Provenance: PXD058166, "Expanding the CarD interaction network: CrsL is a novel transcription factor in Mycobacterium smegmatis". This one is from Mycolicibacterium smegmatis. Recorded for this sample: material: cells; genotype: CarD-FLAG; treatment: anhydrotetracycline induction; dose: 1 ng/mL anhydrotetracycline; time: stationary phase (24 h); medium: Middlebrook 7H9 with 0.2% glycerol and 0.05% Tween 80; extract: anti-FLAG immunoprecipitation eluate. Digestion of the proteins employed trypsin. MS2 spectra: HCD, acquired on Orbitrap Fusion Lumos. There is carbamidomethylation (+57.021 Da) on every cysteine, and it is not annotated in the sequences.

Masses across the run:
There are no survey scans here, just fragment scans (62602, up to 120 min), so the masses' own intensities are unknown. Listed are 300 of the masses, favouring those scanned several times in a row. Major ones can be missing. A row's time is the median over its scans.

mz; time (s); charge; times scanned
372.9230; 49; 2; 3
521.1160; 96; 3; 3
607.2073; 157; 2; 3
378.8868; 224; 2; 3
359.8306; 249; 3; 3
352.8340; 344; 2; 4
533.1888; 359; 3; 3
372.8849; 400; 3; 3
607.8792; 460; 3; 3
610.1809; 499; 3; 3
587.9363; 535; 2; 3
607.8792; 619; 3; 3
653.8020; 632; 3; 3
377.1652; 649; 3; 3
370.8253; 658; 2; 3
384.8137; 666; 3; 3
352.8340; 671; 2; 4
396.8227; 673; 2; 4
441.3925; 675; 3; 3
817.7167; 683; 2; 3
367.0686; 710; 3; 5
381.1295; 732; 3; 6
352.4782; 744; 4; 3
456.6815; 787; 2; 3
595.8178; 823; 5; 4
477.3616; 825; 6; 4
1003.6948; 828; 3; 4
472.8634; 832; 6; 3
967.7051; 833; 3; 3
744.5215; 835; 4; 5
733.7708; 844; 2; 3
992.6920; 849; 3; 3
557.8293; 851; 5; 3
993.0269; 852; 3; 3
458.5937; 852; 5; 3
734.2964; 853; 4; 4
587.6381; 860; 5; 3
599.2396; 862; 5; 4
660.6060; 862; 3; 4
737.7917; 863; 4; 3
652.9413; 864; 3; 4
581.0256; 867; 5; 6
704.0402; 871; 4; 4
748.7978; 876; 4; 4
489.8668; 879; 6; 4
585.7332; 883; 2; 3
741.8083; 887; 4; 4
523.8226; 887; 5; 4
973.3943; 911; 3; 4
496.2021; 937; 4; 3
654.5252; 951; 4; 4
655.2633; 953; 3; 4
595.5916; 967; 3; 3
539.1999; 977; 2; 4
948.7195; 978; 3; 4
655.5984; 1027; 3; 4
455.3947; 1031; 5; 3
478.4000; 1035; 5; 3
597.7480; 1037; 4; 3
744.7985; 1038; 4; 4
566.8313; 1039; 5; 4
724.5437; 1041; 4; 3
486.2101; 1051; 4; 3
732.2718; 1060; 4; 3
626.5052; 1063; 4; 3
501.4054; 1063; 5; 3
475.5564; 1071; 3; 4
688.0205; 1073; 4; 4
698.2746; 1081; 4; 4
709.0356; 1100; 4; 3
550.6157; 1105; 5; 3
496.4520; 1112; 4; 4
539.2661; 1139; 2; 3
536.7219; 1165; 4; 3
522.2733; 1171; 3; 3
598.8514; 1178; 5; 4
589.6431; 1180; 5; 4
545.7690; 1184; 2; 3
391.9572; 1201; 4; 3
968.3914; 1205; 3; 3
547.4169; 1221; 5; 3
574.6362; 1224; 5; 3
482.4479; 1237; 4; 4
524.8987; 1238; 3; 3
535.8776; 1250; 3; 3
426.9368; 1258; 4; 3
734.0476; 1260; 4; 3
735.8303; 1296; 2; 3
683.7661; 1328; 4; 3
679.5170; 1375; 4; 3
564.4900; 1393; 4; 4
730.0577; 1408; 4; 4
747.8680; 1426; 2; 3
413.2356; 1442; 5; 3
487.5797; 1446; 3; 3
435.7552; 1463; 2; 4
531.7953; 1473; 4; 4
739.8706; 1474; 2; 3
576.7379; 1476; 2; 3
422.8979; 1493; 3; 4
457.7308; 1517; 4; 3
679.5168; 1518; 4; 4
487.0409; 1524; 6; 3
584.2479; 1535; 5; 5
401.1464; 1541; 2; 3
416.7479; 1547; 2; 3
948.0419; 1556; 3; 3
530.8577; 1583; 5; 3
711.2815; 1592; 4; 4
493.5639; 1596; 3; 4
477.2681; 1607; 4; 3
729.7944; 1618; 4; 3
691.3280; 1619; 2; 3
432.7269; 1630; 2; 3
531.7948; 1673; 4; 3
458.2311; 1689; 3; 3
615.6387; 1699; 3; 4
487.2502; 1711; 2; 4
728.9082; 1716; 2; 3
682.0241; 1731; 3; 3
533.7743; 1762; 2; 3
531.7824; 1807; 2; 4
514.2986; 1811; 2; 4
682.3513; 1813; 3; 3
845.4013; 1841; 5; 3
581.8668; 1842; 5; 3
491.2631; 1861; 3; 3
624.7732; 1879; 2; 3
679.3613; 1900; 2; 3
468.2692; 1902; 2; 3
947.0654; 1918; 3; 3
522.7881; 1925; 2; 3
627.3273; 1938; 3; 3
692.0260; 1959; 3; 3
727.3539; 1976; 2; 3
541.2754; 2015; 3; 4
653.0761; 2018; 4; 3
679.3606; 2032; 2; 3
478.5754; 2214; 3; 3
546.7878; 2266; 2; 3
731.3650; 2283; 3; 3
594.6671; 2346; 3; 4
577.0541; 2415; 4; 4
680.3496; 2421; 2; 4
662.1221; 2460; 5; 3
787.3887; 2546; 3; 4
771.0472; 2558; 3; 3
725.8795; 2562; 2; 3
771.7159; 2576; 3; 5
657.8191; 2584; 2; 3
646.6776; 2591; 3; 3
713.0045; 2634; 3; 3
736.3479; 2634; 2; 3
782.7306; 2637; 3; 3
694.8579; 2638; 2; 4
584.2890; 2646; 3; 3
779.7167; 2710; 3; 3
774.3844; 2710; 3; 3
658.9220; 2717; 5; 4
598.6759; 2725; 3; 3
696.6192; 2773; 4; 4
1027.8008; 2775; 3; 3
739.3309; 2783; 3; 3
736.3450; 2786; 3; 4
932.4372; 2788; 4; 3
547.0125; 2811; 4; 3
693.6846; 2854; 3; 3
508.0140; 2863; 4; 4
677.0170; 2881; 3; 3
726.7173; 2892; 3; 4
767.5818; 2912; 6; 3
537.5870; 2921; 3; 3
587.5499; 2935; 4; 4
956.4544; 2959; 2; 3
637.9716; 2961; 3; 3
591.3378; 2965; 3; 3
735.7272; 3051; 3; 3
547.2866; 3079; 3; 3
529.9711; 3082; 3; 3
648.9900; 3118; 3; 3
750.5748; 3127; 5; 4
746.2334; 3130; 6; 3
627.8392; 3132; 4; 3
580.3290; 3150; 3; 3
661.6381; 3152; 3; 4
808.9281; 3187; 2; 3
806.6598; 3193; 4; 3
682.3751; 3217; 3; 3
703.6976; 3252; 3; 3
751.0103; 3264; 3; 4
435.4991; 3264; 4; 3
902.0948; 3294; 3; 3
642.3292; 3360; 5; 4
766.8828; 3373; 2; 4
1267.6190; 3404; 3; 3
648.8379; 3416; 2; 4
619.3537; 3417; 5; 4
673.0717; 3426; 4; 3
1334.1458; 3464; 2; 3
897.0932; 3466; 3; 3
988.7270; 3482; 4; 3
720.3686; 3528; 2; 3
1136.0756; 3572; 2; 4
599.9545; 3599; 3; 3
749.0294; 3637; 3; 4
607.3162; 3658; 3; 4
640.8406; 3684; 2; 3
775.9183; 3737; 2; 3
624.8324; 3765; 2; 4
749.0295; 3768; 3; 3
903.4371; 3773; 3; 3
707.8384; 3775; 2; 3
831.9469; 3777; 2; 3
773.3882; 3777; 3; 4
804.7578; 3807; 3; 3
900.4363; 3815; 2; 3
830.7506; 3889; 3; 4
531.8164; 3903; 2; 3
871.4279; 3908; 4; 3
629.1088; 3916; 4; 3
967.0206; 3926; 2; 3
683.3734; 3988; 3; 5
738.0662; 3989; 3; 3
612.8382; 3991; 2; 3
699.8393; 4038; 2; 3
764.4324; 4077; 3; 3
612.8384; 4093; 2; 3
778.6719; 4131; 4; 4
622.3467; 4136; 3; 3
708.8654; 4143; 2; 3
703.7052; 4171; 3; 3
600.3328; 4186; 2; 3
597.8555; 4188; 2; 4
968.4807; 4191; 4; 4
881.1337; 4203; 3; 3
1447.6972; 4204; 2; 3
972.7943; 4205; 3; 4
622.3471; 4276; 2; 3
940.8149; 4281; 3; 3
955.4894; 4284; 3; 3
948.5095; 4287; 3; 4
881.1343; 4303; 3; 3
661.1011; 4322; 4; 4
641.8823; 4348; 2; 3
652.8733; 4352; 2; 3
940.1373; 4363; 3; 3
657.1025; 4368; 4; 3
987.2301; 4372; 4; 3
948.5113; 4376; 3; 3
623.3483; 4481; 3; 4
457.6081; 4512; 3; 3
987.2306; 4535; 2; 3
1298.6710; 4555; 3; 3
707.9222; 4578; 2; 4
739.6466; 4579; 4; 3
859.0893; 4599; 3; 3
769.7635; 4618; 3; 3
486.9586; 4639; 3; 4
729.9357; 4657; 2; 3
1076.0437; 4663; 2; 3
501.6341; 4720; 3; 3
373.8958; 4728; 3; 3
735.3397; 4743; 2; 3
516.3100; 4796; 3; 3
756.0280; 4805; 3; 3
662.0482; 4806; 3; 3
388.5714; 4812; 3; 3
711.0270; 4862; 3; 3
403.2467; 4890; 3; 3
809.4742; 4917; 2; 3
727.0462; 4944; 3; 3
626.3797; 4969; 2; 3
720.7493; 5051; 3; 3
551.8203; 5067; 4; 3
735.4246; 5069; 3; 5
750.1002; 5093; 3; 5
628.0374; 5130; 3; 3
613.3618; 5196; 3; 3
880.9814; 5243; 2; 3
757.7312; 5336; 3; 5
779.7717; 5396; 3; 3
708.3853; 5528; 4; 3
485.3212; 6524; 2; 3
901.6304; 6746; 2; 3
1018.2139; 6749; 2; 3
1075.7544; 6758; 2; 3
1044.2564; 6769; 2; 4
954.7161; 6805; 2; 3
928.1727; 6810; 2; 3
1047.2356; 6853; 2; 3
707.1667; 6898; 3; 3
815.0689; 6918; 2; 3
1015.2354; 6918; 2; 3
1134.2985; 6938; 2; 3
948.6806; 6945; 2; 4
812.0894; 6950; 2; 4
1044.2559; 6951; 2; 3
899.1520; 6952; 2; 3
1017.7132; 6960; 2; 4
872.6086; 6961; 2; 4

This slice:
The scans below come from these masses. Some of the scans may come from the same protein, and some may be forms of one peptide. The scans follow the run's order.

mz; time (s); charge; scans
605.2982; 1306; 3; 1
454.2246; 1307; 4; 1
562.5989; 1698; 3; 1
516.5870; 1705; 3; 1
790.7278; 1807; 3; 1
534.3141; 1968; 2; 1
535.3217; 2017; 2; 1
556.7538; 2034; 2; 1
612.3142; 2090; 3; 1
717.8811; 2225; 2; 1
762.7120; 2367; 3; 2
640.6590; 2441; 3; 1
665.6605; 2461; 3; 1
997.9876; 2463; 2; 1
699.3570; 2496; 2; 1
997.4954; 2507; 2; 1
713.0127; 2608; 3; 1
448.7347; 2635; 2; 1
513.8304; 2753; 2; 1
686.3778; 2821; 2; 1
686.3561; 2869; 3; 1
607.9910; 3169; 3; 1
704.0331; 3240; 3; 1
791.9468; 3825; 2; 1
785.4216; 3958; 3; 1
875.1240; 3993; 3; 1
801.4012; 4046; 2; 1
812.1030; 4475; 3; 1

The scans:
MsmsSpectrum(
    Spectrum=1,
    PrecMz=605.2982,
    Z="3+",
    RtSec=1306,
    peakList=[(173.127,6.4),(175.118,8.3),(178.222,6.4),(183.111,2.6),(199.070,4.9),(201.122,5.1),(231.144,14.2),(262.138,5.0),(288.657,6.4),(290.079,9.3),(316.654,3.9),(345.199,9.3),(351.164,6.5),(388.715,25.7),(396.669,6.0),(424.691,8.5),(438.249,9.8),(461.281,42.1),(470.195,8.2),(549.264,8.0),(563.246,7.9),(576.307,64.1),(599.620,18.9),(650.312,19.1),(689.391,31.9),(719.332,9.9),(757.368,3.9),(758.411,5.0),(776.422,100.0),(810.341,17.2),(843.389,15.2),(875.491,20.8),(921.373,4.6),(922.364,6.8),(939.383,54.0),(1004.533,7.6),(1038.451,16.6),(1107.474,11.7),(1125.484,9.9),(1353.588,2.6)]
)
Assignment: KGDTFTCEVSIDGTKR (99%)
Protein: DUF4333 domain-containing protein (MSMEG_3884, A0QZ37)
Fragment annotation: 175.118 -> y1, 461.281 -> y4, 231.144 -> y4(2+), 576.307 -> y5, 288.657 -> y5(2+), 689.391 -> y6, 345.199 -> y6(2+), 776.422 -> y7, 388.715 -> y7(2+), 875.491 -> y8, 438.249 -> y8(2+), 1004.533 -> y9, 757.368 -> y13(2+), 843.389 -> y15(2+), 549.264 -> b5, 650.312 -> b6, 810.341 -> b7, 939.383 -> b8, 470.195 -> b8(2+), 1038.451 -> b9, 1125.484 -> b10, 563.246 -> b10(2+), 1353.588 -> b12, 758.411 -> y7-H2O, 316.654 -> b6-H2O(2+), 396.669 -> b7-H2O(2+), 921.373 -> b8-H2O, 922.364 -> b8-NH3, 1107.474 -> b10-H2O, 599.620 -> precursor-NH3(3+), 173.127 -> internal SI-CO, 183.111 -> internal SI-H2O, 201.122 -> internal SI, 290.079 -> internal CE

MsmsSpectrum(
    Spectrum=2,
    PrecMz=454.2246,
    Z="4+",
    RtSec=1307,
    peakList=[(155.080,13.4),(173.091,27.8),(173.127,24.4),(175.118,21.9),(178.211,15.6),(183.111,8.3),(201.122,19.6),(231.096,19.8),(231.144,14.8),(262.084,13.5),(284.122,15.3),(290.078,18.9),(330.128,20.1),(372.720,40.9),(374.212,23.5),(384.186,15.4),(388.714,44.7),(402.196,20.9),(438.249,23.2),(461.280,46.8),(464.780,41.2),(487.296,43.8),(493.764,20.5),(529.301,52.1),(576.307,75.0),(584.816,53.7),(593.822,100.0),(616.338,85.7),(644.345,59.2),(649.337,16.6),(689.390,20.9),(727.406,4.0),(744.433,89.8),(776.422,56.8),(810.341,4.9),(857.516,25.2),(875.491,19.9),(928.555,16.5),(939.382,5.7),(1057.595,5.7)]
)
The same neutral mass as scan 1, at another charge and at about the same time. The peaks in common include scan 1's y4, y4(2+), y5, y6, y7, y7(2+), y8 and y8(2+).
Assignment: KGDTFTCEVSIDGTKR (99%)
Protein: DUF4333 domain-containing protein (MSMEG_3884, A0QZ37)
Fragment annotation: 175.118 -> y1, 461.280 -> y4, 231.144 -> y4(2+), 576.307 -> y5, 689.390 -> y6, 776.422 -> y7, 388.714 -> y7(2+), 875.491 -> y8, 438.249 -> y8(2+), 402.196 -> b4, 810.341 -> b7, 939.382 -> b8, 493.764 -> y9-H2O(2+), 284.122 -> b3-NH3, 384.186 -> b4-H2O
Probably mixed in: ATEEAIKELQAR, charge 3, m/z 453.58; its peaks: 173.091 -> b2, 374.212 -> y3, 487.296 -> y4, 616.338 -> y5, 744.433 -> y6, 857.516 -> y7, 928.555 -> y8, 1057.595 -> y9

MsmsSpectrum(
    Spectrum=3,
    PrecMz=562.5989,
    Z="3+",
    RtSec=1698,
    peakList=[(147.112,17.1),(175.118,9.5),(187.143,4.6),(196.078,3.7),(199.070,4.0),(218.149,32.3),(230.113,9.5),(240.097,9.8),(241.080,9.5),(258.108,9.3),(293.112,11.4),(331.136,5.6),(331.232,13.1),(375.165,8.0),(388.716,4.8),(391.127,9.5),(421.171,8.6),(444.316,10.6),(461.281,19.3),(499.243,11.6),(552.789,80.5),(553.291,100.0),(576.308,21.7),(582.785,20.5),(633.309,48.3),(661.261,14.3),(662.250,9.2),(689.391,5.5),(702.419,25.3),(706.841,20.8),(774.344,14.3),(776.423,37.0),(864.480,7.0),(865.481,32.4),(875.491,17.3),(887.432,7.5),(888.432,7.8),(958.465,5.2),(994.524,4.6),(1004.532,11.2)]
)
Against scan 2, the neutral mass is about 128.09 Da lighter. Recurring here: that scan's y1, y4, y5, y6, y7, y7(2+) and y8.
Assignment: GDTFTCEVSIDGTKR (99%)
Protein: DUF4333 domain-containing protein (MSMEG_3884, A0QZ37)
Fragment annotation: 175.118 -> y1, 461.281 -> y4, 576.308 -> y5, 689.391 -> y6, 776.423 -> y7, 388.716 -> y7(2+), 875.491 -> y8, 1004.532 -> y9, 582.785 -> y10(2+), 633.309 -> y11(2+), 706.841 -> y12(2+), 421.171 -> b4, 391.127 -> internal TCE

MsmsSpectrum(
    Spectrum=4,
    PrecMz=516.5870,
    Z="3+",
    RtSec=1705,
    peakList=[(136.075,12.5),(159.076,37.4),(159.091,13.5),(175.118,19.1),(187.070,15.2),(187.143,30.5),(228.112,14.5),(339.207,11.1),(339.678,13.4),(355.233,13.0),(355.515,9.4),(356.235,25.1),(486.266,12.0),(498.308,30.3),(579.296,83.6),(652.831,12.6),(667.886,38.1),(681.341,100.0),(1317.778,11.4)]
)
Assignment: DAGFGEVEVSERPR (90%)
Protein: Methyltransferase type 11 (MSMEI_2569, I7G0E7)
Fragment annotation: 175.118 -> y1, 486.266 -> y8(2+), 579.296 -> y10(2+), 652.831 -> y11(2+), 681.341 -> y12(2+), 187.070 -> b2, 159.076 -> a2

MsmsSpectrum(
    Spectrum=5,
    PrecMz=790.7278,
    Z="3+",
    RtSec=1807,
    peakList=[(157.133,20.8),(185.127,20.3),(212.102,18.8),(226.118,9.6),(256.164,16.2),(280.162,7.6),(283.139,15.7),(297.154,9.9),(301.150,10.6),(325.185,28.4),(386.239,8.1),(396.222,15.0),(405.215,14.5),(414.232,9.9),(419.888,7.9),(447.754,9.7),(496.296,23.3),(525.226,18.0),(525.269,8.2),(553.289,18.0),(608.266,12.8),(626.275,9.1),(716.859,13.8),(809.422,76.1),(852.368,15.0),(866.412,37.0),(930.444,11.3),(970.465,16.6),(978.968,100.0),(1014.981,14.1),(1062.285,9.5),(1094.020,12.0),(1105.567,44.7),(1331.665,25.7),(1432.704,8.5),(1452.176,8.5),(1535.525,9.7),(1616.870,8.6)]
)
Assignment: ALASAPGAPSDTPEPAQPTDALHR (90%)
Protein: Adenylate cyclase, putative (MSMEG_4302, A0R091)
Fragment annotation: 496.296 -> y4, 809.422 -> y7, 405.215 -> y7(2+), 1105.567 -> y10, 553.289 -> y10(2+), 1331.665 -> y12, 1432.704 -> y13, 716.859 -> y13(2+), 866.412 -> y16(2+), 930.444 -> y18(2+), 978.968 -> y19(2+), 185.127 -> b2, 256.164 -> b3, 414.232 -> b5, 325.185 -> b4-H2O, 396.222 -> b5-H2O, 157.133 -> a2, 386.239 -> a5, 226.118 -> internal QP, 297.154 -> internal PAQ, 525.226 -> internal PGAPSD

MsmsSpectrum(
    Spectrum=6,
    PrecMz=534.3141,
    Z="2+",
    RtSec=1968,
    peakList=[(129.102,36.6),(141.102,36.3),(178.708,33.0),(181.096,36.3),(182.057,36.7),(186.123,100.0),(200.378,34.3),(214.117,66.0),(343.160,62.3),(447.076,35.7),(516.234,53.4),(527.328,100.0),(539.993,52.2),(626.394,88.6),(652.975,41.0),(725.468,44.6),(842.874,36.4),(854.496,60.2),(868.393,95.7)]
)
Assignment: NVEVVGVPVR (90%)
Protein: UDP-N-acetylglucosamine--N-acetylmuramyl-(pentapeptide) pyrophosphoryl-undecaprenol N-acetylglucosamine transferase (murG, A0R016)
Fragment annotation: 527.328 -> y5, 626.394 -> y6, 725.468 -> y7, 214.117 -> b2, 343.160 -> b3, 186.123 -> a2

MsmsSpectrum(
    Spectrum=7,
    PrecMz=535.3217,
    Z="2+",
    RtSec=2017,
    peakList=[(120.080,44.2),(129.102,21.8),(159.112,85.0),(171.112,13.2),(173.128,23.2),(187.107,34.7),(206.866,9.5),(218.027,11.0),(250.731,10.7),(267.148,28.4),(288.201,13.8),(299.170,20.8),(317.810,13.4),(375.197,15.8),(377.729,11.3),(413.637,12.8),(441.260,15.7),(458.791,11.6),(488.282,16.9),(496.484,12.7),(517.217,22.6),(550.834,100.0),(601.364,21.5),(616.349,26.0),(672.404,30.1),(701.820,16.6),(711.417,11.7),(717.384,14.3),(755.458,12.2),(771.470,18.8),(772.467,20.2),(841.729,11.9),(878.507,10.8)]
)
Assignment: VAQVALEIAR (99%)
Protein: UDP-N-acetylglucosamine--N-acetylmuramyl-(pentapeptide) pyrophosphoryl-undecaprenol N-acetylglucosamine transferase (murG, A0R016)
Fragment annotation: 488.282 -> y4, 601.364 -> y5, 672.404 -> y6, 771.470 -> y7, 171.112 -> b2, 299.170 -> b3, 377.729 -> y7-NH3(2+), 441.260 -> y8-H2O(2+)

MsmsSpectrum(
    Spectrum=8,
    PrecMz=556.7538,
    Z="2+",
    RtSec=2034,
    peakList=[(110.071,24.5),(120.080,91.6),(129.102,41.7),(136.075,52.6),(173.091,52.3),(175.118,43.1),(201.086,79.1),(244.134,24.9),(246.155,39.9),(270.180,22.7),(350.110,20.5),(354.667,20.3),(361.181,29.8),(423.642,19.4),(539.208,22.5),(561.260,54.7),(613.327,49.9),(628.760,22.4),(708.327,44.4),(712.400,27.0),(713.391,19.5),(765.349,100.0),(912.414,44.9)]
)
Assignment: AEFGFAEDAR (99%)
Protein: UDP-N-acetylglucosamine--N-acetylmuramyl-(pentapeptide) pyrophosphoryl-undecaprenol N-acetylglucosamine transferase (murG, A0R016)
Fragment annotation: 175.118 -> y1, 246.155 -> y2, 361.181 -> y3, 561.260 -> y5, 708.327 -> y6, 354.667 -> y6(2+), 765.349 -> y7, 912.414 -> y8, 201.086 -> b2, 173.091 -> a2, 120.080 -> Imm-F

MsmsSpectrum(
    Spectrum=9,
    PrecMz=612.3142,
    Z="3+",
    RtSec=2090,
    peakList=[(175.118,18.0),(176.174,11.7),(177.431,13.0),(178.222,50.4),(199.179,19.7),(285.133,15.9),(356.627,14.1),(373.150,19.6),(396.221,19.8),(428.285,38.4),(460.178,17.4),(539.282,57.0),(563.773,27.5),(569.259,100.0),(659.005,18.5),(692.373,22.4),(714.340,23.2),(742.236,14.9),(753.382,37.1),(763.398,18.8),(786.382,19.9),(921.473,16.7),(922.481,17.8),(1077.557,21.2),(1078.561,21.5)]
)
Assignment: EAQSATGLPGGIAIPHCR (60%); or something else (40%)
Protein: PTS system, Fru family protein, IIABC components (MSMEG_0085, A0QNL3), if the peptide is right
Fragment annotation: 175.118 -> y1, 569.259 -> y4, 285.133 -> y4(2+), 753.382 -> y6, 1077.557 -> y10, 539.282 -> y10(2+), 396.221 -> internal PGGIA, 1078.561 -> y10 iso1

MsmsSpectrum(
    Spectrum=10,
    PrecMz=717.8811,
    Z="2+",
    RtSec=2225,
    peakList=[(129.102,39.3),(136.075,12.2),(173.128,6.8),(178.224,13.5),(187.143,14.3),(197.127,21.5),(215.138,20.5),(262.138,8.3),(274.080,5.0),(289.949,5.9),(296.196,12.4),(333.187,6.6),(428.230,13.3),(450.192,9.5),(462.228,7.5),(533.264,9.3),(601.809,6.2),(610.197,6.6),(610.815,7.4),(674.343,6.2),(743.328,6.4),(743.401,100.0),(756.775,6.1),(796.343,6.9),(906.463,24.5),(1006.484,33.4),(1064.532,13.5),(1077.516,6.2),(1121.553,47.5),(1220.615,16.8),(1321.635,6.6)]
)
Assignment: ITVGGTYPLAEASR (99%)
Protein: Quinone oxidoreductase (MSMEG_3106, A0QWY3)
Fragment annotation: 333.187 -> y3, 462.228 -> y4, 533.264 -> y5, 743.401 -> y7, 906.463 -> y8, 1064.532 -> y10, 1121.553 -> y11, 1220.615 -> y12, 610.815 -> y12(2+), 215.138 -> b2, 601.809 -> y12-H2O(2+), 197.127 -> b2-H2O, 296.196 -> b3-H2O, 674.343 -> b7-H2O, 187.143 -> a2, 136.075 -> Imm-Y

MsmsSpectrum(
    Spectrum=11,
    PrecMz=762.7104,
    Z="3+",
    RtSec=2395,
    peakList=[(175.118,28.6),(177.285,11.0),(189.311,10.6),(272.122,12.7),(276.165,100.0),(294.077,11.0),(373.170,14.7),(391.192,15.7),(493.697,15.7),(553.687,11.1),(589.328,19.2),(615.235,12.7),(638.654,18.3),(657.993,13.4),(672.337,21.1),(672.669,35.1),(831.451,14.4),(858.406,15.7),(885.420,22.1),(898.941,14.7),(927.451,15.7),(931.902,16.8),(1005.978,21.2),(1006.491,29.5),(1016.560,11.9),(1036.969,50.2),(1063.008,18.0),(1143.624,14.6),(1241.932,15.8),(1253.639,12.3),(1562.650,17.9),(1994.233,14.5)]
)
Assignment: KFIFM[+15.9949]NTDTTVRQEPADTR (50%); or something else (50%)
Protein: Thioesterase-like superfamily protein (MSMEI_4490, I7GDT6), if the peptide is right
Fragment annotation: 175.118 -> y1, 391.192 -> y3, 276.165 -> b2, 1005.978 -> b17(2+)

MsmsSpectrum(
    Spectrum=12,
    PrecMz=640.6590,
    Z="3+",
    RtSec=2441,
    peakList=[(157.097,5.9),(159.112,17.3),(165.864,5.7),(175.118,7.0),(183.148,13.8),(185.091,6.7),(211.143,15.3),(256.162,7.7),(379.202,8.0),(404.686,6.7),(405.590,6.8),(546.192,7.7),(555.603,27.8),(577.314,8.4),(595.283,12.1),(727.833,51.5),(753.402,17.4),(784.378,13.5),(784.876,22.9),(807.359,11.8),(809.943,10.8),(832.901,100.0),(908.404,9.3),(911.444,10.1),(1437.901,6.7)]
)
Assignment: VGVPLAGRFDTPDADAYR (90%)
Protein: Uncharacterized protein (MSMEI_5926, I7GG31)
Fragment annotation: 175.118 -> y1, 595.283 -> y5, 807.359 -> y7, 908.404 -> y8, 727.833 -> y13(2+), 784.378 -> y14(2+), 832.901 -> y15(2+), 555.603 -> y15(3+), 157.097 -> b2, 256.162 -> b3, 183.148 -> internal PL-CO, 211.143 -> internal PL, 784.876 -> y14(2+) iso1

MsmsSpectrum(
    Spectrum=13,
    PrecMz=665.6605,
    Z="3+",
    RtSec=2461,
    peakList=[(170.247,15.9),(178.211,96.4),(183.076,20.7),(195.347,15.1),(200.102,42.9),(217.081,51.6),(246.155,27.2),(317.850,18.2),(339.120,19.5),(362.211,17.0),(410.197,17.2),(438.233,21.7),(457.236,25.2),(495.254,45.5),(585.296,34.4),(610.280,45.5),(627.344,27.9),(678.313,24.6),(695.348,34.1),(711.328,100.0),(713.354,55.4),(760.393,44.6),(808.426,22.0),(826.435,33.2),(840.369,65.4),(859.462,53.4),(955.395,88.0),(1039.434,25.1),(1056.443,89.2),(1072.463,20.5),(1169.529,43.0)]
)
Assignment: AQTGVQQILTDETN[+0.9840]GYGAK (99%)
Protein: DUF4333 domain-containing protein (MSMEG_3884, A0QZ37)
Fragment annotation: 438.233 -> y4, 495.254 -> y5, 610.280 -> y6, 711.328 -> y7, 840.369 -> y8, 955.395 -> y9, 1056.443 -> y10, 1169.529 -> y11, 200.102 -> b2, 457.236 -> b5, 585.296 -> b6, 713.354 -> b7, 826.435 -> b8, 183.076 -> b2-NH3, 695.348 -> b7-H2O, 808.426 -> b8-H2O, 217.081 -> internal TD

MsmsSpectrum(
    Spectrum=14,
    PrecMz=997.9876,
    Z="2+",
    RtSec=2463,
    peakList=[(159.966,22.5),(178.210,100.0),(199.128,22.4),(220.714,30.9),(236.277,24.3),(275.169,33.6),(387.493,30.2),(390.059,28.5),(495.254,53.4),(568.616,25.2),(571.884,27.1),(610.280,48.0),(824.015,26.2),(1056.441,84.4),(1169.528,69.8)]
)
Same neutral mass as scan 13, at another charge and at about the same time. Recurring here: that scan's y5, y6, y10 and y11.
Assignment: AQTGVQQILTDETN[+0.9840]GYGAK (90%)
Protein: DUF4333 domain-containing protein (MSMEG_3884, A0QZ37)
Fragment annotation: 275.169 -> y3, 495.254 -> y5, 610.280 -> y6, 1056.441 -> y10, 1169.528 -> y11

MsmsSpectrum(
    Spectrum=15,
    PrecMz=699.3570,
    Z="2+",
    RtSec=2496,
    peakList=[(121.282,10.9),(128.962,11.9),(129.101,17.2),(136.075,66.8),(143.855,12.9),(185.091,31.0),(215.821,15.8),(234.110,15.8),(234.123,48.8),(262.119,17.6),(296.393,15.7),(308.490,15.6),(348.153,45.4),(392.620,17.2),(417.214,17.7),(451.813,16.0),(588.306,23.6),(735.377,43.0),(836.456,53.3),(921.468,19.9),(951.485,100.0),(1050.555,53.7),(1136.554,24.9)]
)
Assignment: SPYVDTATIGFAR (90%)
Protein: PTS system, Fru family protein, IIABC components (MSMEG_0085, A0QNL3)
Fragment annotation: 836.456 -> y8, 951.485 -> y9, 1050.555 -> y10, 185.091 -> b2, 348.153 -> b3, 136.075 -> Imm-Y

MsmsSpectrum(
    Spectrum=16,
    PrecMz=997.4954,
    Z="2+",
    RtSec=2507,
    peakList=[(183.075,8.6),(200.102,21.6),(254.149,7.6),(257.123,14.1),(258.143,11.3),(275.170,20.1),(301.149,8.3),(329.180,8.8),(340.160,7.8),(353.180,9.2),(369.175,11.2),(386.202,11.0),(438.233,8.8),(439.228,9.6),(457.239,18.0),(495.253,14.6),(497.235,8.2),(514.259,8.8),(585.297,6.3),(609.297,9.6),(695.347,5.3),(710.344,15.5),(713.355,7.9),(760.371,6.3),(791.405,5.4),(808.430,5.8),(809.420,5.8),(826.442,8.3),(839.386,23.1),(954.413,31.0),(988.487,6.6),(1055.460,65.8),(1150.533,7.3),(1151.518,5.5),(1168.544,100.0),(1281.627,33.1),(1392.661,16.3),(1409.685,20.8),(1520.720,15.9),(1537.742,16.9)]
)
Compared with scan 13, this peptide measures about 0.98 Da lighter. The peaks in common include that scan's b2, b5, b6, b7, b8, y4 and y5. Moved by the same mass: that scan's y6 to 609.297, y7 to 710.344, y8 to 839.386, y9 to 954.413, y10 to 1055.460.
Assignment: AQTGVQQILTDETNGYGAK (99%)
Protein: DUF4333 domain-containing protein (MSMEG_3884, A0QZ37)
Fragment annotation: 275.170 -> y3, 438.233 -> y4, 495.253 -> y5, 609.297 -> y6, 710.344 -> y7, 839.386 -> y8, 954.413 -> y9, 1055.460 -> y10, 1168.544 -> y11, 1281.627 -> y12, 1409.685 -> y13, 1537.742 -> y14, 200.102 -> b2, 301.149 -> b3, 457.239 -> b5, 585.297 -> b6, 713.355 -> b7, 826.442 -> b8, 258.143 -> y3-NH3, 1150.533 -> y11-H2O, 1151.518 -> y11-NH3, 1392.661 -> y13-NH3, 1520.720 -> y14-NH3, 760.371 -> y14-H2O(2+), 183.075 -> b2-NH3, 340.160 -> b4-H2O, 439.228 -> b5-H2O, 695.347 -> b7-H2O, 808.430 -> b8-H2O, 988.487 -> precursor-H2O(2+), 257.123 -> internal QQ, 386.202 -> internal QTGV

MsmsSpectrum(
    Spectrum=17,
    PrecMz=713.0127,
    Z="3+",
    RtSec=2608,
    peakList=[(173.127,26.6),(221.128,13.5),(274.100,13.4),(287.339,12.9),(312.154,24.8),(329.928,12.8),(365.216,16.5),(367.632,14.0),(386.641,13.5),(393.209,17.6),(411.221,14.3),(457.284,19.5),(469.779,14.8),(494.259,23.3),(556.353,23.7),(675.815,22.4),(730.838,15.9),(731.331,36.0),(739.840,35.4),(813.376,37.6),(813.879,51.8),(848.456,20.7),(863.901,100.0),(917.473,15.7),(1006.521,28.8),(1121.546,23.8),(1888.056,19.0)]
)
Assignment: [-17.0265]-QVTVTFQNDDGTYEVGRPK (99%)
Protein: DUF4333 domain-containing protein (MSMEG_3884, A0QZ37)
Fragment annotation: 457.284 -> y4, 556.353 -> y5, 848.456 -> y7, 1006.521 -> y9, 1121.546 -> y10, 675.815 -> y12(2+), 739.840 -> y13(2+), 813.376 -> y14(2+), 863.901 -> y15(2+), 312.154 -> b3, 411.221 -> b4, 730.838 -> y13-H2O(2+), 731.331 -> y13-NH3(2+), 393.209 -> b4-H2O, 494.259 -> b5-H2O, 274.100 -> internal DGT, 813.879 -> y14(2+) iso1

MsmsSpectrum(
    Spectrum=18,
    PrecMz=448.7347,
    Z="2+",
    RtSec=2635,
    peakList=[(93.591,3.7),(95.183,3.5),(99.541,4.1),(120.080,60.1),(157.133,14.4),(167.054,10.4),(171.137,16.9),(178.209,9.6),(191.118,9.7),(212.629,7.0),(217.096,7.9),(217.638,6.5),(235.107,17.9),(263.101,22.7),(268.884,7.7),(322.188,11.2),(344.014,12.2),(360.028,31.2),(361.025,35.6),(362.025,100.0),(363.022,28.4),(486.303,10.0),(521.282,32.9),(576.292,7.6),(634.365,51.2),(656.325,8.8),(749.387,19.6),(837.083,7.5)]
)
Assignment: FDLAQFR (98%)
Protein: Uncharacterized protein (MSMEI_5926, I7GG31)
Fragment annotation: 322.188 -> y2, 521.282 -> y4, 634.365 -> y5, 749.387 -> y6, 263.101 -> b2, 235.107 -> a2, 120.080 -> Imm-F

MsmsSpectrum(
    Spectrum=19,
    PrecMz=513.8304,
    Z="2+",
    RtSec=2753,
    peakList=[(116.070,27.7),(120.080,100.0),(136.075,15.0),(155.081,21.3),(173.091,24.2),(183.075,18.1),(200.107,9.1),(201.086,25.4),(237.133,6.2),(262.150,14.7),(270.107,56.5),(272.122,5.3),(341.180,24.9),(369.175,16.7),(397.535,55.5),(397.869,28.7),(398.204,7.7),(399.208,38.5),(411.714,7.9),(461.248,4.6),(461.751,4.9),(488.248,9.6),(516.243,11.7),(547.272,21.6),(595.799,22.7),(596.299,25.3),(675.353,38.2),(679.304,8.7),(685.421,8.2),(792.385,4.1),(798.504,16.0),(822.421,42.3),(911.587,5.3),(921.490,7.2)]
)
Assignment: KTVGSIVLIP (60%); or something else (40%)
Protein: Quinone oxidoreductase (MSMEG_3106, A0QWY3), if the peptide is right
Fragment annotation: 116.070 -> y1, 685.421 -> b7, 798.504 -> b8, 911.587 -> b9
Probably mixed in: EAFPGDVFYLHSR, charge 3, m/z 513.25; its peaks: 201.086 -> b2, 262.150 -> y2, 399.208 -> y3, 675.353 -> y5, 822.421 -> y6, 921.490 -> y7

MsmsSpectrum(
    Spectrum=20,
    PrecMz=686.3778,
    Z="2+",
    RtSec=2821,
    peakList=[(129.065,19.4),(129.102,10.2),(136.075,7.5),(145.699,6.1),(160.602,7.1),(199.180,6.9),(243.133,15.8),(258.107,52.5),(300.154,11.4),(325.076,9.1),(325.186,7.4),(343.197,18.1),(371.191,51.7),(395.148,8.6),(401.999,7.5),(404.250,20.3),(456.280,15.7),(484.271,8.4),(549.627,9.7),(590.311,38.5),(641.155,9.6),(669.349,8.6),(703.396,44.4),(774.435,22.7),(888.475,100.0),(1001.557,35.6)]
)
Assignment: AGELINAIADGSIK (99%)
Protein: Quinone oxidoreductase (MSMEG_3106, A0QWY3)
Fragment annotation: 404.250 -> y4, 590.311 -> y6, 703.396 -> y7, 774.435 -> y8, 888.475 -> y9, 1001.557 -> y10, 129.065 -> b2, 258.107 -> b3, 371.191 -> b4, 484.271 -> b5, 669.349 -> b7, 129.102 -> y1-H2O, 343.197 -> y7-H2O(2+), 456.280 -> a5, 243.133 -> internal EL, 300.154 -> internal GEL

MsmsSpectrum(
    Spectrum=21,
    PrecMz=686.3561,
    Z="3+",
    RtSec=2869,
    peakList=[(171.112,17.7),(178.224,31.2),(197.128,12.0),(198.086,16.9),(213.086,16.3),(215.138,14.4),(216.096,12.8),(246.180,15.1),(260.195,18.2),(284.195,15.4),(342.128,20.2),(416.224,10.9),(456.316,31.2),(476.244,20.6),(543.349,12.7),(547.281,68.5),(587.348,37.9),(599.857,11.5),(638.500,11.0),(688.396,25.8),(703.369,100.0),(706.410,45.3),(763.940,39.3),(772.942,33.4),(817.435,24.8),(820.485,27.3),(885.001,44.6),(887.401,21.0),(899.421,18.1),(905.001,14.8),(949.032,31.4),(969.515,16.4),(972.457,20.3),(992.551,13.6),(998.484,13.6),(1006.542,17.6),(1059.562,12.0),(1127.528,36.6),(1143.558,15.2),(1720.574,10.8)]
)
Assignment: SVLAEHDFVEIETPTLTR (90%)
Protein: Aspartate--tRNA(Asp/Asn) ligase (aspS, A0QWN3)
Fragment annotation: 587.348 -> y5, 688.396 -> y6, 817.435 -> y7, 1059.562 -> y9, 899.421 -> b8, 998.484 -> b9, 1127.528 -> b10

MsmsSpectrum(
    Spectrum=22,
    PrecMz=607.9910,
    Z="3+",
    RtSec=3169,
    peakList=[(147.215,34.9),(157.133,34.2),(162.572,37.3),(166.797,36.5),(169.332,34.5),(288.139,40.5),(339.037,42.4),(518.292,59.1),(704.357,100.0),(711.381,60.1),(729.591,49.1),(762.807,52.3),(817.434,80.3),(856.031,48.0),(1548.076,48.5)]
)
Assignment: ASELTLDKFIDAETLR (90%)
Protein: Carboxylic acid reductase (fadD9, I7GER2)
Fragment annotation: 518.292 -> y4, 704.357 -> y6, 817.434 -> y7, 711.381 -> y12(2+)

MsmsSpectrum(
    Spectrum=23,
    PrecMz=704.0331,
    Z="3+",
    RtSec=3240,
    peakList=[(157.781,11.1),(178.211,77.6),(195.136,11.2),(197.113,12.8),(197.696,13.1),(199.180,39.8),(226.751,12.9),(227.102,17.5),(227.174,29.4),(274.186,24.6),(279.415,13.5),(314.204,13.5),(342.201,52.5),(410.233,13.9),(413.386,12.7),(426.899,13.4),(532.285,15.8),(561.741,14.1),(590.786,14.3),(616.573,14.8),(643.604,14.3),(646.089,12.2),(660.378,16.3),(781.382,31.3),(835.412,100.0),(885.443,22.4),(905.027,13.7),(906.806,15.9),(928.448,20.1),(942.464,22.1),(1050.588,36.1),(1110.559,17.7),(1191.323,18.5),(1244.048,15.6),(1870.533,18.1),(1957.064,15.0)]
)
Assignment: LIDVPELGYFSTDKPYPR (90%)
Protein: Carboxylic acid reductase (fadD9, I7GER2)
Fragment annotation: 532.285 -> y4, 660.378 -> y5, 1110.559 -> y9, 835.412 -> y14(2+), 942.464 -> y16(2+), 227.174 -> b2, 342.201 -> b3, 781.382 -> b14-NH3(2+), 199.180 -> a2, 314.204 -> a3, 227.102 -> internal PE

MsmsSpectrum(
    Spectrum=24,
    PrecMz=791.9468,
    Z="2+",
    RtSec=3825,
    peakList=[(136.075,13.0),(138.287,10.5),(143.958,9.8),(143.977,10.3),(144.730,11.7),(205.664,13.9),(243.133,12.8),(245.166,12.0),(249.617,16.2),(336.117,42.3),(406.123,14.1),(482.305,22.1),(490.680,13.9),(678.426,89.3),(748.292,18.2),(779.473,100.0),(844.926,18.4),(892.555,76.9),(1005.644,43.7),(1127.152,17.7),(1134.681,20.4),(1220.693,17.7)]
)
Assignment: GYDLELITPVPLPR (99%)
Protein: UDP-N-acetylglucosamine--N-acetylmuramyl-(pentapeptide) pyrophosphoryl-undecaprenol N-acetylglucosamine transferase (murG, A0R016)
Fragment annotation: 482.305 -> y4, 678.426 -> y6, 779.473 -> y7, 892.555 -> y8, 1005.644 -> y9, 1134.681 -> y10, 336.117 -> b3, 243.133 -> internal LE, 136.075 -> Imm-Y

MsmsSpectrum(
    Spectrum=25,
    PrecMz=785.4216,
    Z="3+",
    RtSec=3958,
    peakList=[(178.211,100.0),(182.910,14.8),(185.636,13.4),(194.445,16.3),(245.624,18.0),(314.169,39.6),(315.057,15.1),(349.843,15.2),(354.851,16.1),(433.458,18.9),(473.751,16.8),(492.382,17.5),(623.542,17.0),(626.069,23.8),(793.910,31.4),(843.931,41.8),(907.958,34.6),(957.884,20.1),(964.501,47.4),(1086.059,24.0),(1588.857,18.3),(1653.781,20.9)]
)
Assignment: LAEILQTLFTGYGDRPALGYR (60%); or something else (40%)
Protein: Carboxylic acid reductase (fadD9, I7GER2), if the peptide is right
Fragment annotation: 843.931 -> y15(2+), 907.958 -> y16(2+), 964.501 -> y17(2+), 314.169 -> b3

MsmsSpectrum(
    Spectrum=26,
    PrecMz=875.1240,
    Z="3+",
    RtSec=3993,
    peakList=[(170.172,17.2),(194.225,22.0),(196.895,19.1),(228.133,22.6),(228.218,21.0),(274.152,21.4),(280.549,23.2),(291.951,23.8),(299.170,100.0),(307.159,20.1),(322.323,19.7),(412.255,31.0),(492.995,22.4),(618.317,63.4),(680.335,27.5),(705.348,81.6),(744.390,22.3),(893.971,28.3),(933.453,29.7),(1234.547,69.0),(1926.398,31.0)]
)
Assignment: LNALPVVDAGGGLLVDDADLSGDTVAR (90%)
Protein: UDP-N-acetylglucosamine--N-acetylmuramyl-(pentapeptide) pyrophosphoryl-undecaprenol N-acetylglucosamine transferase (murG, A0R016)
Fragment annotation: 618.317 -> y6, 705.348 -> y7, 933.453 -> y9, 1234.547 -> y12, 228.133 -> b2, 299.170 -> b3, 412.255 -> b4

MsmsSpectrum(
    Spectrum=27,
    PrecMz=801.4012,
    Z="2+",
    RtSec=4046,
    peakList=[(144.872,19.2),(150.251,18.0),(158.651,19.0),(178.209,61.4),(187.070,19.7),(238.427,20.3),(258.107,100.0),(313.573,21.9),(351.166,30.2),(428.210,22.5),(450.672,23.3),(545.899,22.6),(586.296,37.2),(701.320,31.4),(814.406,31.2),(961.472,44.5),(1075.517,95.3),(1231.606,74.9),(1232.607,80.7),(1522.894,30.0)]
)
Assignment: ADAIGVNFIDTYFR (99%)
Protein: Quinone oxidoreductase (MSMEG_3106, A0QWY3)
Fragment annotation: 586.296 -> y4, 701.320 -> y5, 814.406 -> y6, 961.472 -> y7, 1075.517 -> y8, 1231.606 -> y10, 187.070 -> b2, 258.107 -> b3, 428.210 -> b5, 1232.607 -> y10 iso1

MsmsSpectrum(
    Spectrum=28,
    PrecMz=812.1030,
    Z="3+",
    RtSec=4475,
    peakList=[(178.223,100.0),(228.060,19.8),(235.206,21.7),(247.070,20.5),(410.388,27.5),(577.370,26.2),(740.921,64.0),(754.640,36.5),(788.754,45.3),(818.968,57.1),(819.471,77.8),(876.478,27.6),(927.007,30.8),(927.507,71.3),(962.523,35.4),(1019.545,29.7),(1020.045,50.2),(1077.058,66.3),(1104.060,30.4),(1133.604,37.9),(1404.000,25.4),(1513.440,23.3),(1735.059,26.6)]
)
Assignment: APLDNATDGVPDDLRDIVLGIVR (90%)
Protein: Adenylate cyclase, putative (MSMEG_4302, A0R091)
Fragment annotation: 577.370 -> y10(2+), 740.921 -> y13(2+), 818.968 -> y15(2+), 876.478 -> y16(2+), 927.007 -> y17(2+), 962.523 -> y18(2+), 1019.545 -> y19(2+), 1077.058 -> y20(2+), 1133.604 -> y21(2+), 819.471 -> y15(2+) iso1, 1020.045 -> y19(2+) iso1

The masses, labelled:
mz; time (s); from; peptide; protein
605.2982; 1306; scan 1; KGDTFTCEVSIDGTKR; DUF4333 domain-containing protein (A0QZ37)
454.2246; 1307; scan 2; KGDTFTCEVSIDGTKR; DUF4333 domain-containing protein (A0QZ37)
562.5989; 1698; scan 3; GDTFTCEVSIDGTKR; DUF4333 domain-containing protein (A0QZ37)
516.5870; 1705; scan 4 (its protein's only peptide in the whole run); DAGFGEVEVSERPR; Methyltransferase type 11 (I7G0E7) (rests on one peptide)
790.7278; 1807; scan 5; ALASAPGAPSDTPEPAQPTDALHR; Adenylate cyclase, putative (A0R091)
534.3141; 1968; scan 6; NVEVVGVPVR; murG
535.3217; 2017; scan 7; VAQVALEIAR; murG
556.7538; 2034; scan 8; AEFGFAEDAR; murG
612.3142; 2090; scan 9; EAQSATGLPGGIAIPHCR (uncertain); PTS system, Fru family protein, IIABC components (A0QNL3), if the peptide is right
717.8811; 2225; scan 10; ITVGGTYPLAEASR; Quinone oxidoreductase (A0QWY3)
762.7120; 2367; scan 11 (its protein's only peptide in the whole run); KFIFM[+15.9949]NTDTTVRQEPADTR (only a guess); Thioesterase-like superfamily protein (I7GDT6), if the peptide is right (rests on one peptide)
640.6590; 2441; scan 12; VGVPLAGRFDTPDADAYR; Uncharacterized protein (I7GG31)
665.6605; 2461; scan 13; AQTGVQQILTDETN[+0.9840]GYGAK; DUF4333 domain-containing protein (A0QZ37)
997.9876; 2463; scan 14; AQTGVQQILTDETN[+0.9840]GYGAK; DUF4333 domain-containing protein (A0QZ37)
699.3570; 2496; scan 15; SPYVDTATIGFAR; PTS system, Fru family protein, IIABC components (A0QNL3)
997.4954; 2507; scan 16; AQTGVQQILTDETNGYGAK; DUF4333 domain-containing protein (A0QZ37)
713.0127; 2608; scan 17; [-17.0265]-QVTVTFQNDDGTYEVGRPK; DUF4333 domain-containing protein (A0QZ37)
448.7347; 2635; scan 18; FDLAQFR; Uncharacterized protein (I7GG31)
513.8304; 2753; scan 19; KTVGSIVLIP (uncertain); Quinone oxidoreductase (A0QWY3), if the peptide is right
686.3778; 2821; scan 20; AGELINAIADGSIK; Quinone oxidoreductase (A0QWY3)
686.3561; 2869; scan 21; SVLAEHDFVEIETPTLTR; aspS
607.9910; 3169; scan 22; ASELTLDKFIDAETLR; fadD9
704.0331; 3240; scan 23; LIDVPELGYFSTDKPYPR; fadD9
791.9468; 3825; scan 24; GYDLELITPVPLPR; murG
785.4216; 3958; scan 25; LAEILQTLFTGYGDRPALGYR (uncertain); fadD9, if the peptide is right
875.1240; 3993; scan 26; LNALPVVDAGGGLLVDDADLSGDTVAR; murG
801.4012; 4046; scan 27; ADAIGVNFIDTYFR; Quinone oxidoreductase (A0QWY3)
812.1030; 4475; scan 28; APLDNATDGVPDDLRDIVLGIVR; Adenylate cyclase, putative (A0R091)

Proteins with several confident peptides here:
- Scans 1, 2, 3, 13, 14, 16 and 17: 4 peptides of DUF4333 domain-containing protein (MSMEG_3884, A0QZ37). These scans cover residues 218-236 and 253-287 of its 287 residues.
- Scans 5 and 28: 2 peptides of Adenylate cyclase, putative (MSMEG_4302, A0R091). These scans cover residues 92-114 and 203-226 of its 508 residues.
- Scans 6, 7, 8, 24 and 26: 5 peptides of UDP-N-acetylglucosamine--N-acetylmuramyl-(pentapeptide) pyrophosphoryl-undecaprenol N-acetylglucosamine transferase (murG, A0R016). These scans cover residues 65-78, 171-180, 197-206, 312-338 and 369-378 of its 385 residues.
- Scans 10, 20 and 27: 3 peptides of Quinone oxidoreductase (MSMEG_3106, A0QWY3). These scans cover residues 50-63 and 297-324 of its 342 residues. Scan 19 may belong here too.
- Scans 12 and 18: 2 peptides of Uncharacterized protein (MSMEI_5926, I7GG31). These scans cover residues 39-63 of its 91 residues.
- Scans 22 and 23: 2 peptides of Carboxylic acid reductase (fadD9, I7GER2). These scans cover residues 468-485 and 776-791 of its 1193 residues. Scan 25 may belong here too.